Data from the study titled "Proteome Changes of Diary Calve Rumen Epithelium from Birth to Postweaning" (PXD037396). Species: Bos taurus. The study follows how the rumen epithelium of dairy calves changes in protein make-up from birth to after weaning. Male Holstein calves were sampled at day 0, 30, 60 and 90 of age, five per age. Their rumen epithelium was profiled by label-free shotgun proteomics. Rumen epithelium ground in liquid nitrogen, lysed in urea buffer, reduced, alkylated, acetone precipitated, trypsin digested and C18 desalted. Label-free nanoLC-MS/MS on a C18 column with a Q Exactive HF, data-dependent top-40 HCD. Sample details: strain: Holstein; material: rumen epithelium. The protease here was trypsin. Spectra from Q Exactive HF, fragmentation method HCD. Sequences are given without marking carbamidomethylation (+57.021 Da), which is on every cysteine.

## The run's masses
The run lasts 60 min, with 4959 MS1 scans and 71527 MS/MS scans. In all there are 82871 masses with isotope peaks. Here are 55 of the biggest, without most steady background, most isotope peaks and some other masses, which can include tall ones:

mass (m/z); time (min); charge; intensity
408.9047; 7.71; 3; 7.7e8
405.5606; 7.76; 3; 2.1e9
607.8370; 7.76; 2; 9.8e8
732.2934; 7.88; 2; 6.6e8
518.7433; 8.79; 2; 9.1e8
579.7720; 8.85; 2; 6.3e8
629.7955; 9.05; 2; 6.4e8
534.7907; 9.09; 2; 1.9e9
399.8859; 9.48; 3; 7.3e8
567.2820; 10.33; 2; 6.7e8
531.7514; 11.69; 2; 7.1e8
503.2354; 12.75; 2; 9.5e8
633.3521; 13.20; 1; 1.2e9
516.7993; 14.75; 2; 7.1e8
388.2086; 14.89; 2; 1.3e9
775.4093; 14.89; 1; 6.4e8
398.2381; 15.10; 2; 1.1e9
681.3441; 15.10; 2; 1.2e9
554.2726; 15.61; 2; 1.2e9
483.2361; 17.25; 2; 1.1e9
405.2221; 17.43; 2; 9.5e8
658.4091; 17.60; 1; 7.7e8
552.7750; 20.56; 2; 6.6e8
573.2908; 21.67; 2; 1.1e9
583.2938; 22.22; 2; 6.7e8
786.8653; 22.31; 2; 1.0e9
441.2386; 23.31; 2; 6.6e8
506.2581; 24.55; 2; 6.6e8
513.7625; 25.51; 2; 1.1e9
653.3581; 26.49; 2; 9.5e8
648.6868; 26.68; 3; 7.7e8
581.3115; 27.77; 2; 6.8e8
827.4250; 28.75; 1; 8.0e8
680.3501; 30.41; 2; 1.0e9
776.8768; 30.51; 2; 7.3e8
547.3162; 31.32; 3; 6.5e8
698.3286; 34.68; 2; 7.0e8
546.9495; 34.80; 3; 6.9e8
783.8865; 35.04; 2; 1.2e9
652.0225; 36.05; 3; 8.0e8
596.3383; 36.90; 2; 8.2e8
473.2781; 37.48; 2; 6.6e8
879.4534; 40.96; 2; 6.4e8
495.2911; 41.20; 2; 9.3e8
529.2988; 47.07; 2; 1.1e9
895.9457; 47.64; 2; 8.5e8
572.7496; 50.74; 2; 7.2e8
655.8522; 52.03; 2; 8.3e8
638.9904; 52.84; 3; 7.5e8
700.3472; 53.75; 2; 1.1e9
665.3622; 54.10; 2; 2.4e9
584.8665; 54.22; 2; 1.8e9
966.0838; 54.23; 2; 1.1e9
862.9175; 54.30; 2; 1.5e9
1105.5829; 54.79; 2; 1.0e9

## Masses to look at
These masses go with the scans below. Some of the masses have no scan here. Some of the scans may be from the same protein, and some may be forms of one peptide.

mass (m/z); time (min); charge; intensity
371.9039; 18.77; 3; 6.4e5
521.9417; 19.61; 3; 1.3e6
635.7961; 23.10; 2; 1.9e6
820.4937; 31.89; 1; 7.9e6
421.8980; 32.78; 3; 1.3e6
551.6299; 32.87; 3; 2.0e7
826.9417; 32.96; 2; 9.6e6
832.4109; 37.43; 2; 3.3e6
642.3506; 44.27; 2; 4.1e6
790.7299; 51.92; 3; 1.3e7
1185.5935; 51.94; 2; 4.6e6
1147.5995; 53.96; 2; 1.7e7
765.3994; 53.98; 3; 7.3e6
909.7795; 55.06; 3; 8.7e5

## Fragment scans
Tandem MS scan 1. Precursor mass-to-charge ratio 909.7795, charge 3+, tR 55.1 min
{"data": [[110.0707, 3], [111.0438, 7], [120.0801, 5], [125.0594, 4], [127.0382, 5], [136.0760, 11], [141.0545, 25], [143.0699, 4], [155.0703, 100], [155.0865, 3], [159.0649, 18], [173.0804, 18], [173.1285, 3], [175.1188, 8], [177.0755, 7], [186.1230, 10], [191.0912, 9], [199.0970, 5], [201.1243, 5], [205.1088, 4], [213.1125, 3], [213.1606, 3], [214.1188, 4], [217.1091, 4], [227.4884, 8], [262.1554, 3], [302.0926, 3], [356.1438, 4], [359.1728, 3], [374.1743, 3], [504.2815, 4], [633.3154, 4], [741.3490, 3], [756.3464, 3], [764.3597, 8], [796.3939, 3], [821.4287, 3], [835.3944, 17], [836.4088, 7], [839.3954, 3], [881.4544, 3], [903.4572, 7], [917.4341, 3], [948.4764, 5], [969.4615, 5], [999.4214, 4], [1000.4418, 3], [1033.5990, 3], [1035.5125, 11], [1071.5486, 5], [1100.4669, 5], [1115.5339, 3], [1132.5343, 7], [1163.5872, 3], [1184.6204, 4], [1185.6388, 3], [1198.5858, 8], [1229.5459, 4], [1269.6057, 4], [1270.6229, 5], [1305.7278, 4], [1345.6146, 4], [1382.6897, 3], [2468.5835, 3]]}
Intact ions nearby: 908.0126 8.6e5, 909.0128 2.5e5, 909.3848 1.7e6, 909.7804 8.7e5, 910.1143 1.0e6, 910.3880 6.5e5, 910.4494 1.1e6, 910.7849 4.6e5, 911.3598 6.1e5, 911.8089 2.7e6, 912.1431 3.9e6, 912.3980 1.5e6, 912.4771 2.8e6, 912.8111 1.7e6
Suggested sequence: NVPEELSGAGLDYLAYSIAMEEISR
Probability correct: 99%
Ions assigned: 136.08 -> imm(Y); 175.12 -> y1; 186.12 -> a2; 214.12 -> b2; 262.16 -> y2; 356.14 -> int PEE; 374.17 -> y6-NH3^2+; 504.28 -> y4; 633.32 -> y5; 764.36 -> y6; 835.39 -> y7; 948.48 -> y8; 1035.51 -> y9; 1198.59 -> y10; 1269.61 -> y11; 1345.61 -> b13; 1382.69 -> y12

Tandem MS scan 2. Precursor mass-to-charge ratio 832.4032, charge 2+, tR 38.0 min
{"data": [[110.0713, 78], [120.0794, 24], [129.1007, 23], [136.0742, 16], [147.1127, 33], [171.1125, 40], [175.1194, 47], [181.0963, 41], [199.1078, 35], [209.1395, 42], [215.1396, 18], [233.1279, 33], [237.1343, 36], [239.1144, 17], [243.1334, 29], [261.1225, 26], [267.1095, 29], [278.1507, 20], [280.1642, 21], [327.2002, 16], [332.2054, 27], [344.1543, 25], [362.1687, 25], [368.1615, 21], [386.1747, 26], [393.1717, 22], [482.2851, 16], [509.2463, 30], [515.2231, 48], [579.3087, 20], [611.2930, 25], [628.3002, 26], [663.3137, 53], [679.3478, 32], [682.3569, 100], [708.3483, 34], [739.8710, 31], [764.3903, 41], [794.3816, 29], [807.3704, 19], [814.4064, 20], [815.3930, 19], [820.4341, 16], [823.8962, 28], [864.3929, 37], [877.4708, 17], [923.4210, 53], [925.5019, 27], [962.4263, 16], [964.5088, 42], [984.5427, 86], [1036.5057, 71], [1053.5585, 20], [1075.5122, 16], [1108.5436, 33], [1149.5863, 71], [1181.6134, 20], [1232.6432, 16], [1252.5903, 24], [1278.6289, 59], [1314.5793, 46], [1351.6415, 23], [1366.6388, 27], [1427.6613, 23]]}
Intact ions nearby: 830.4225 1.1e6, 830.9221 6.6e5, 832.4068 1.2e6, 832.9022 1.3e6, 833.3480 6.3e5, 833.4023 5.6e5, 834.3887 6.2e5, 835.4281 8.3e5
Suggested sequence: PTVNCQSLGQTSLMK
Probability correct: 99%
Ions assigned: 129.10 -> y1-H2O; 147.11 -> y1; 171.11 -> a2; 181.10 -> b2-H2O; 199.11 -> b2; 261.12 -> y2-NH3; 278.15 -> y2; 280.16 -> b3-H2O; 579.31 -> y5; 764.39 -> y7; 823.90 -> parent-NH3^2+; 877.47 -> y8; 964.51 -> y9; 1252.59 -> y11; 1366.64 -> y12

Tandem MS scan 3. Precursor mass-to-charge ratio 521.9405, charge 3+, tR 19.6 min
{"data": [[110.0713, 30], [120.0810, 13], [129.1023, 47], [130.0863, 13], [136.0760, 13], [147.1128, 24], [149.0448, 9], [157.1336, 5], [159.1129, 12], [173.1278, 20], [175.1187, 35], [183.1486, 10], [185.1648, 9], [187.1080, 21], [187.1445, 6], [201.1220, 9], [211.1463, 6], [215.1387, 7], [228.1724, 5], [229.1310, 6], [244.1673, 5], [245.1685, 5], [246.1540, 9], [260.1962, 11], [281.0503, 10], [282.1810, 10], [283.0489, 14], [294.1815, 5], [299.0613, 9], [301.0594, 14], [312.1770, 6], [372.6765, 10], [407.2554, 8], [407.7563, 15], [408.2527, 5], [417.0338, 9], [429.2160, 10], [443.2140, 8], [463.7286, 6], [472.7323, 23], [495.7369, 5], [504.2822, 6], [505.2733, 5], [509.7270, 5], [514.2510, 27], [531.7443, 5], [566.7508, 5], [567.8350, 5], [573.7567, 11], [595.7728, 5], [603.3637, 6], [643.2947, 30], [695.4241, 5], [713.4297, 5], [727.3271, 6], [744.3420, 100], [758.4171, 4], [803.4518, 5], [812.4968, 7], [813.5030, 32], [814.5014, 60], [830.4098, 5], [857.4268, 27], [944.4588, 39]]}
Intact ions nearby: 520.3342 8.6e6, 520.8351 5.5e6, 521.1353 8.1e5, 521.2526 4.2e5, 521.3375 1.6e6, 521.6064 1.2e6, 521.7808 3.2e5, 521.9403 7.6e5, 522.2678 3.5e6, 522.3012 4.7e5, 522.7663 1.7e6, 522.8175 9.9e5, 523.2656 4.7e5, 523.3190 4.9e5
Suggested sequence: no peptide assigned

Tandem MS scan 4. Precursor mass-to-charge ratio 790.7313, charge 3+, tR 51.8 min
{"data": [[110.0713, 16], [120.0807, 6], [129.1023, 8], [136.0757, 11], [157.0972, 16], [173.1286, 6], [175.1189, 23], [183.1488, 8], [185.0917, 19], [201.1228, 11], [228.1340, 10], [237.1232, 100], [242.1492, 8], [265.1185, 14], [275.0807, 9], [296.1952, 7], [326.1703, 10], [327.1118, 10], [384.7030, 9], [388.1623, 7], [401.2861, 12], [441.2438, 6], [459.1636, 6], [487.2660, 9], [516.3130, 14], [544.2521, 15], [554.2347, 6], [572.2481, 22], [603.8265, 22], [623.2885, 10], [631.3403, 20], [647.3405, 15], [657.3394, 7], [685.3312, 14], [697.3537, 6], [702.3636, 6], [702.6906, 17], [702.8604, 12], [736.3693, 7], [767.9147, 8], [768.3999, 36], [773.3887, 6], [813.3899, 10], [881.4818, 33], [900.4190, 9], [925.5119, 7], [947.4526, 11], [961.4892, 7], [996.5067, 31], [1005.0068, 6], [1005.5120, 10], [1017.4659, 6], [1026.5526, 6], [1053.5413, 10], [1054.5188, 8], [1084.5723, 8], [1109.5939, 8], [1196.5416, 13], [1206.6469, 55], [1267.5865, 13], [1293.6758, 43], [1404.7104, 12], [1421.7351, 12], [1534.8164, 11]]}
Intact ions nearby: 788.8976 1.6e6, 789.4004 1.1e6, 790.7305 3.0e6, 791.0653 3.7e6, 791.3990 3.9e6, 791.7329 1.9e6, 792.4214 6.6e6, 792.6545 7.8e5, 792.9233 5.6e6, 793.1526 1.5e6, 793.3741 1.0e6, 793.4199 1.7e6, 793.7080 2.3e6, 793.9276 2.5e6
Suggested sequence: TYPSCGGLLQSPIDLHDDILR
Probability correct: 99%
Ions assigned: 110.07 -> imm(H); 136.08 -> imm(Y); 157.10 -> int PS-CO; 175.12 -> y1; 185.09 -> int PS; 228.13 -> int GGL; 237.12 -> a2; 242.15 -> int LQ; 265.12 -> b2; 275.08 -> int CGG; 326.17 -> int PID; 384.70 -> y6^2+; 388.16 -> int CGGL; 401.29 -> y3; 441.24 -> y7^2+; 459.16 -> int PSCGG; 516.31 -> y4; 572.25 -> int PSCGGL; 603.83 -> y10^2+; 631.34 -> y5; 647.34 -> y11^2+; 702.36 -> y12-H2O^2+; 702.69 -> y19^3+; 702.86 -> y12-NH3^2+; 767.91 -> y13^2+; 768.40 -> y6; 881.48 -> y7; 961.49 -> y17^2+; 996.51 -> y8; 1005.01 -> y18^2+; 1005.51 -> y18^2+ M+1; 1053.54 -> y19^2+; 1109.59 -> y9; 1206.65 -> y10; 1293.68 -> y11; 1404.71 -> y12-NH3; 1421.74 -> y12; 1534.82 -> y13

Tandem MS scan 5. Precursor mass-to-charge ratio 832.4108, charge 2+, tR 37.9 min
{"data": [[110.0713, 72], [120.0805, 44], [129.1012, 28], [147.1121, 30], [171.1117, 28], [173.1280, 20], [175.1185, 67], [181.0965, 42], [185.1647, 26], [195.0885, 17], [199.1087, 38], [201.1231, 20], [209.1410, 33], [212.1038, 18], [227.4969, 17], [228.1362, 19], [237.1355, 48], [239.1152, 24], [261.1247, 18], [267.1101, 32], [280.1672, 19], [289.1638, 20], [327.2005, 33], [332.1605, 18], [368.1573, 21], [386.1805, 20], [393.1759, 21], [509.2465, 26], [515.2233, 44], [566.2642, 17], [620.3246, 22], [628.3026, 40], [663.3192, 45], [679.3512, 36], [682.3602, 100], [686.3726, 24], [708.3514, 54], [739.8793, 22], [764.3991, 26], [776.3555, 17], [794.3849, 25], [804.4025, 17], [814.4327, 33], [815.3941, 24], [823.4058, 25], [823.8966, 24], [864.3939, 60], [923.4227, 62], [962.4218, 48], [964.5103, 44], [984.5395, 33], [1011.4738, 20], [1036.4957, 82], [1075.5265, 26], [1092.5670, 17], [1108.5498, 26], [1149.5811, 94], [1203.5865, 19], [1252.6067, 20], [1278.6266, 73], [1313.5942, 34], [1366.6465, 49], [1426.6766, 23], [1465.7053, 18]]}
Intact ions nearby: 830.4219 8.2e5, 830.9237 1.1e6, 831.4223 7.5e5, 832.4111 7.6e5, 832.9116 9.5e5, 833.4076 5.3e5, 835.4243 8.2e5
The same precursor as scan 2 and at about the same time. The peaks in common include scan 2's b2, y1, y7, y9, y11 and y12.
Suggested sequence: PTVNCQSLGQTSLMK
Probability correct: 99%
Ions assigned: 129.10 -> y1-H2O; 147.11 -> y1; 171.11 -> a2; 181.10 -> b2-H2O; 199.11 -> b2; 261.12 -> y2-NH3; 280.17 -> b3-H2O; 764.40 -> y7; 823.41 -> parent-H2O^2+; 823.90 -> parent-NH3^2+; 964.51 -> y9; 1075.53 -> y10-NH3; 1092.57 -> y10; 1252.61 -> y11; 1366.65 -> y12; 1465.71 -> y13

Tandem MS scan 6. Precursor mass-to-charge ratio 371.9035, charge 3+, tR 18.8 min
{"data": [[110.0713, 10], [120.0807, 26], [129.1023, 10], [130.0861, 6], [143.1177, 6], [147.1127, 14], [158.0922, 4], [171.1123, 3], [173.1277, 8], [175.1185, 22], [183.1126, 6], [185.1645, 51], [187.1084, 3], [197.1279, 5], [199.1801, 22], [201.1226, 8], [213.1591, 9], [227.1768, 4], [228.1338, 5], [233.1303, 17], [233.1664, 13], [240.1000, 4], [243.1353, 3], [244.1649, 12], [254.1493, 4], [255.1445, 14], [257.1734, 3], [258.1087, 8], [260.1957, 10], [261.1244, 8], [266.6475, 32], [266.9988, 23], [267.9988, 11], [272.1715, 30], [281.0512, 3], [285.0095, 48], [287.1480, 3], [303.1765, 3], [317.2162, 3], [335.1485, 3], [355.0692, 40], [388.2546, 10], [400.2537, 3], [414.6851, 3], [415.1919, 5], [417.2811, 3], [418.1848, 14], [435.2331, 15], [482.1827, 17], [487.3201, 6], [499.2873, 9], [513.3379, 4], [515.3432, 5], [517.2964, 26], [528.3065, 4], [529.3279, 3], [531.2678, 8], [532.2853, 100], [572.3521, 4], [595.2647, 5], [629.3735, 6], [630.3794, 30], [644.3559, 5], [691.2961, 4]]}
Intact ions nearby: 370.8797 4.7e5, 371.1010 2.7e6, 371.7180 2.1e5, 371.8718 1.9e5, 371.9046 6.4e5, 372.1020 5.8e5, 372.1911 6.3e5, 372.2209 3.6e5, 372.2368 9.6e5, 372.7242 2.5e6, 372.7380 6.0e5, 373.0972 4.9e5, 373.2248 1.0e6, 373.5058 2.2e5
Suggested sequence: KATVQVVAGLK
Probability correct: 90%
Ions assigned: 129.10 -> y1-H2O; 130.09 -> y1-NH3; 147.11 -> y1; 183.11 -> b2-NH3; 244.16 -> y5^2+; 260.20 -> y2; 317.22 -> y3; 388.25 -> y4; 400.25 -> b4; 487.32 -> y5; 528.31 -> b5

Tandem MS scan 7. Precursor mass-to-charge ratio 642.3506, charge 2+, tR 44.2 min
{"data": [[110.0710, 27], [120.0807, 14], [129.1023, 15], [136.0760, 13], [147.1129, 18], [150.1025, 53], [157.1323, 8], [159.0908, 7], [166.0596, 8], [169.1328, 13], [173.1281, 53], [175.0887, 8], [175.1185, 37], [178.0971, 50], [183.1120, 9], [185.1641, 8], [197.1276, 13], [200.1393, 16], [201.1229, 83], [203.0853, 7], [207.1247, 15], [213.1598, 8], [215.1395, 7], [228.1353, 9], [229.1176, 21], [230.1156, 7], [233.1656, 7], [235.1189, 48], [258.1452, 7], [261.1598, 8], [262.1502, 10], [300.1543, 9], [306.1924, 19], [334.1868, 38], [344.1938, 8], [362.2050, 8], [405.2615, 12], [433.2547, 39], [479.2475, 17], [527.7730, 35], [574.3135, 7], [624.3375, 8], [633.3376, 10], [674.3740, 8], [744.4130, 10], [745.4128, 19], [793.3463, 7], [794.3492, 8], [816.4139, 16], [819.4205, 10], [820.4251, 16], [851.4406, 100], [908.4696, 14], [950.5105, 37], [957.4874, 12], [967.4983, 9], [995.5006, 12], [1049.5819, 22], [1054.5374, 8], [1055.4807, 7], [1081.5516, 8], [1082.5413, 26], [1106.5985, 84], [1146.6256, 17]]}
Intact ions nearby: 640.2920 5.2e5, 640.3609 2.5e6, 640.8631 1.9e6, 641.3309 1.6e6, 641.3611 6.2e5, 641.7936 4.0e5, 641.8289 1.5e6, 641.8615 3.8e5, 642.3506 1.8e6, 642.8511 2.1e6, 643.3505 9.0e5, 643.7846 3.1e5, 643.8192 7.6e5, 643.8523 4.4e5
Suggested sequence: none found

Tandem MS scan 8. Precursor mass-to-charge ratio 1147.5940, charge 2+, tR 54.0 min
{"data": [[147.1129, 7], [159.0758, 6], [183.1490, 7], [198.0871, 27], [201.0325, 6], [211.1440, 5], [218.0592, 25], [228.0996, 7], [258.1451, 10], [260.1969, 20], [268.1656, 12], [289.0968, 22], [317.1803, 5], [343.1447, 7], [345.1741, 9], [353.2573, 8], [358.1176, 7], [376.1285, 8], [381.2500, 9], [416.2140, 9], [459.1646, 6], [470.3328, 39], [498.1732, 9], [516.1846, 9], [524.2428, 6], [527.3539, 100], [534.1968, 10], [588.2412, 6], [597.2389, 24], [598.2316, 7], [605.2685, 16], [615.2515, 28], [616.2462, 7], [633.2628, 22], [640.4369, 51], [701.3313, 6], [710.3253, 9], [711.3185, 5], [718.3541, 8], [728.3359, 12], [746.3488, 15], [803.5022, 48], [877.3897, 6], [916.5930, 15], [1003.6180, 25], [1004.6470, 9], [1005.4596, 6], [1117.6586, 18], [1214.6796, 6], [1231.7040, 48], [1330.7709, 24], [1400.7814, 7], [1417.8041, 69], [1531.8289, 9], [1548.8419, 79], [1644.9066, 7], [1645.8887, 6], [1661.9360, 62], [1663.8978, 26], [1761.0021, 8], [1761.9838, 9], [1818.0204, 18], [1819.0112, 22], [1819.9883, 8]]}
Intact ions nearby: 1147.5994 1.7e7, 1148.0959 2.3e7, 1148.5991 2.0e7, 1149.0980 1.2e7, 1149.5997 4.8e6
Suggested sequence: GCASTGVIMSVNNSLYLGPILK
Probability correct: 99%
Ions assigned: 147.11 -> y1; 159.08 -> int AS; 183.15 -> int PI-CO; 211.14 -> int PI; 218.06 -> b2; 258.15 -> int TGV; 260.20 -> y2; 268.17 -> int LGP; 289.10 -> b3; 345.17 -> int STGV; 358.12 -> b4-H2O; 376.13 -> b4; 381.25 -> int LGPI; 459.16 -> b5-H2O; 470.33 -> y4; 516.18 -> b6-H2O; 527.35 -> y5; 534.20 -> b6; 605.27 -> a7; 615.25 -> b7-H2O; 633.26 -> b7; 640.44 -> y6; 718.35 -> a8; 728.34 -> b8-H2O; 746.35 -> b8; 803.50 -> y7; 877.39 -> b9; 916.59 -> y8; 1003.62 -> y9; 1117.66 -> y10; 1214.68 -> y11-NH3; 1231.70 -> y11; 1330.77 -> y12; 1400.78 -> y13-NH3; 1417.80 -> y13; 1531.83 -> y14-NH3; 1548.84 -> y14; 1644.91 -> y15-NH3; 1661.94 -> y15; 1761.00 -> y16; 1818.02 -> y17; 1819.01 -> y17 M+1

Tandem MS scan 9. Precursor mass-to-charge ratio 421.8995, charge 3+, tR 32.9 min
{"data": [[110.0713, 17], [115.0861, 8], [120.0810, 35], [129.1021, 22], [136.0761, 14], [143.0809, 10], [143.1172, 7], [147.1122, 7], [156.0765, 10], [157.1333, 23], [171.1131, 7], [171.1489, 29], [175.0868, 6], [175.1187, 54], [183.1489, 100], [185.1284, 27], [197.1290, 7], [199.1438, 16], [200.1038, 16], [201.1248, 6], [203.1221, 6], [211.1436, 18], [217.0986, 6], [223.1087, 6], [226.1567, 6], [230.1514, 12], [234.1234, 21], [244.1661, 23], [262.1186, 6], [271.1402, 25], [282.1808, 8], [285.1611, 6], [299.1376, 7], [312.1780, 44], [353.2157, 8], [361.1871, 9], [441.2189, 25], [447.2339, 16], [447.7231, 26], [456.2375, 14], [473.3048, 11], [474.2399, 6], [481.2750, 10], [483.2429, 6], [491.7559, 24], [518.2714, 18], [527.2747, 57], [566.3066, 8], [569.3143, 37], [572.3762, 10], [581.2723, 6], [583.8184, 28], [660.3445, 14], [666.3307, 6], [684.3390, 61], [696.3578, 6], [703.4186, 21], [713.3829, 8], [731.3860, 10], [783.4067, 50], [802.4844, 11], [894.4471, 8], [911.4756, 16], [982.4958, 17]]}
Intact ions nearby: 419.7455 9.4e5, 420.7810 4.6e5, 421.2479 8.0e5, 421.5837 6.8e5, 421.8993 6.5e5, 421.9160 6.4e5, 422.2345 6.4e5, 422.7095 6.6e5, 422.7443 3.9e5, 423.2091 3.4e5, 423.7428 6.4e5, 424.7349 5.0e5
Suggested sequence: PIAAQVDKEHR
Probability correct: 99%
Ions assigned: 110.07 -> imm(H); 115.09 -> int AA-CO; 143.08 -> int AA; 157.13 -> int IA-CO; 175.12 -> y1; 183.15 -> a2; 185.13 -> int IA; 200.10 -> int AQ; 211.14 -> b2; 271.14 -> int AAQ; 282.18 -> b3; 285.16 -> y4^2+; 312.18 -> y2; 353.22 -> b4; 441.22 -> y3; 447.23 -> y7-H2O^2+; 447.72 -> y7-NH3^2+; 456.24 -> y7^2+; 481.28 -> b5; 483.24 -> y8-NH3^2+; 491.76 -> y8^2+; 518.27 -> y9-H2O^2+; 527.27 -> y9^2+; 569.31 -> y4; 583.82 -> y10^2+; 666.33 -> y5-H2O; 684.34 -> y5; 783.41 -> y6; 894.45 -> y7-NH3; 911.48 -> y7; 982.50 -> y8

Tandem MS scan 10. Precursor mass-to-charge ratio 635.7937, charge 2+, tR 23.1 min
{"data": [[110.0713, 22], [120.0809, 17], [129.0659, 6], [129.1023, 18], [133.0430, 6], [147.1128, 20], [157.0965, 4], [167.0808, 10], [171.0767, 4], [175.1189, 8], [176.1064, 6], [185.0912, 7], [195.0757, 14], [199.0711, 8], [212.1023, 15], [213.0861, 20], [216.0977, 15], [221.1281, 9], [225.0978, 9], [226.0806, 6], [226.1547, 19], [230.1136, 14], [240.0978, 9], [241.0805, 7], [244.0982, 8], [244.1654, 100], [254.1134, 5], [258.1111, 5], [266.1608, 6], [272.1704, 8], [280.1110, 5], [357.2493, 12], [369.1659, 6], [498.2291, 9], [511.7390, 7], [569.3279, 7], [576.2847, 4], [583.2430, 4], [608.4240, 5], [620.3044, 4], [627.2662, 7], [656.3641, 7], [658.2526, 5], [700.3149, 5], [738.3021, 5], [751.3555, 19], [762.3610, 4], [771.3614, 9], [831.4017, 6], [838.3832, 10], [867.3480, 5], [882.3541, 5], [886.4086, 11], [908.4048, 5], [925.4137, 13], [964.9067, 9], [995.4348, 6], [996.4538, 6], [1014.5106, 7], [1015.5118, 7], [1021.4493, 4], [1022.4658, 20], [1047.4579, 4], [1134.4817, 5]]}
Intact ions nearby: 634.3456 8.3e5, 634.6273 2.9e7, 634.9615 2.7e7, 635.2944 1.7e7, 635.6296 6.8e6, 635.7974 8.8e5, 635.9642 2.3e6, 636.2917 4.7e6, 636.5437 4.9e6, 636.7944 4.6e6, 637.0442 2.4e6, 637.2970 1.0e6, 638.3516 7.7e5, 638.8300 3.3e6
Suggested sequence: FTPSSPCGVYR
Probability correct: 99%
Ions assigned: 120.08 -> imm(F); 133.04 -> imm(C(cam)); 175.12 -> y1; 221.13 -> a2; 511.74 -> y9^2+; 751.36 -> y6; 838.38 -> y7; 908.40 -> y8-NH3; 925.41 -> y8; 1022.47 -> y9

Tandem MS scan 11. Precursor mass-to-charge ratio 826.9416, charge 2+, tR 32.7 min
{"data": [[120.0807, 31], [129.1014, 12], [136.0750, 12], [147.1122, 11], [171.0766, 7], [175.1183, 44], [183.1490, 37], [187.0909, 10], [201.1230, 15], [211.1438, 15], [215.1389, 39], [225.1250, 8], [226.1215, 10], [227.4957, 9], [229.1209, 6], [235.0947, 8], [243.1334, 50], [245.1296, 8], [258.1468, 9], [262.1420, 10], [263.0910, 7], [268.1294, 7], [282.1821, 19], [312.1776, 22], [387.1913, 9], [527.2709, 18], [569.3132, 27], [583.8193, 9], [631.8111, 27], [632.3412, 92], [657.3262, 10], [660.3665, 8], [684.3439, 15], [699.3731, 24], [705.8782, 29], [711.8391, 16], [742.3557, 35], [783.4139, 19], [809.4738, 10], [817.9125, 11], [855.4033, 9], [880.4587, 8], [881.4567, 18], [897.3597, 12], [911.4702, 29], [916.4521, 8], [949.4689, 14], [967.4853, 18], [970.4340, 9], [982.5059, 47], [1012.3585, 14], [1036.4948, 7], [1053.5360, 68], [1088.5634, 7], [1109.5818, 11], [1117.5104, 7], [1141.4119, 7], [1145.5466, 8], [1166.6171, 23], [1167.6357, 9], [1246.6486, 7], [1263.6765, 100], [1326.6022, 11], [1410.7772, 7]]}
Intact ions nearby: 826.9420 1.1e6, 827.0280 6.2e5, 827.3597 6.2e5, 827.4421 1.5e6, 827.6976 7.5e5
Against scan 9, this peptide measures about 389.19 Da heavier. The peaks in common include that scan's y2, y4, y5, y6, y7, y8, y9^2+ and y10^2+.
Suggested sequence: ELFPIAAQVDKEHR
Probability correct: 99%
Ions assigned: 120.08 -> imm(F); 175.12 -> y1; 183.15 -> int PI-CO; 211.14 -> int PI; 215.14 -> a2; 225.13 -> b2-H2O; 243.13 -> b2; 245.13 -> int FP; 258.15 -> int KE; 282.18 -> int PIA; 312.18 -> y2; 527.27 -> y9^2+; 569.31 -> y4; 583.82 -> y10^2+; 632.34 -> y11^2+; 684.34 -> y5; 705.88 -> y12^2+; 783.41 -> y6; 911.47 -> y7; 982.51 -> y8; 1053.54 -> y9; 1166.62 -> y10; 1246.65 -> y11-NH3; 1263.68 -> y11

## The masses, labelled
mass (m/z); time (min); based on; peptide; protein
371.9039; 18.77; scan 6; KATVQVVAGLK; KNG1
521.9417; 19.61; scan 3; no label; -
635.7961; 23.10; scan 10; FTPSSPCGVYR; DUOXA2
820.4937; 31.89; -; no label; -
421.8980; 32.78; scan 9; PIAAQVDKEHR; ACADS
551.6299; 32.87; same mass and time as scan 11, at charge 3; ELFPIAAQVDKEHR; ACADS
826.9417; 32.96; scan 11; ELFPIAAQVDKEHR; ACADS
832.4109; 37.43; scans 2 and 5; PTVNCQSLGQTSLMK; a variant or close relative of KNG1
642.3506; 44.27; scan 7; no label; -
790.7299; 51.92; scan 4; TYPSCGGLLQSPIDLHDDILR; CA12
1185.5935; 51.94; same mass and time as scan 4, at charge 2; TYPSCGGLLQSPIDLHDDILR; CA12
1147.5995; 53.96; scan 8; GCASTGVIMSVNNSLYLGPILK; ACADS
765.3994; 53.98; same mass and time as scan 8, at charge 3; GCASTGVIMSVNNSLYLGPILK; ACADS
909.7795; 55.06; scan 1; NVPEELSGAGLDYLAYSIAMEEISR; ACADS

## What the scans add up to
- Scans 1, 8, 9 and 11: 4 peptides of Short-chain specific acyl-CoA dehydrogenase, mitochondrial (ACADS, Q3ZBF6). These scans cover residues 52-65 and 83-129 of its 412 residues.
- Scans 2, 5 and 6: 2 peptides of Kininogen-1 (KNG1, P01044) or of its close relatives.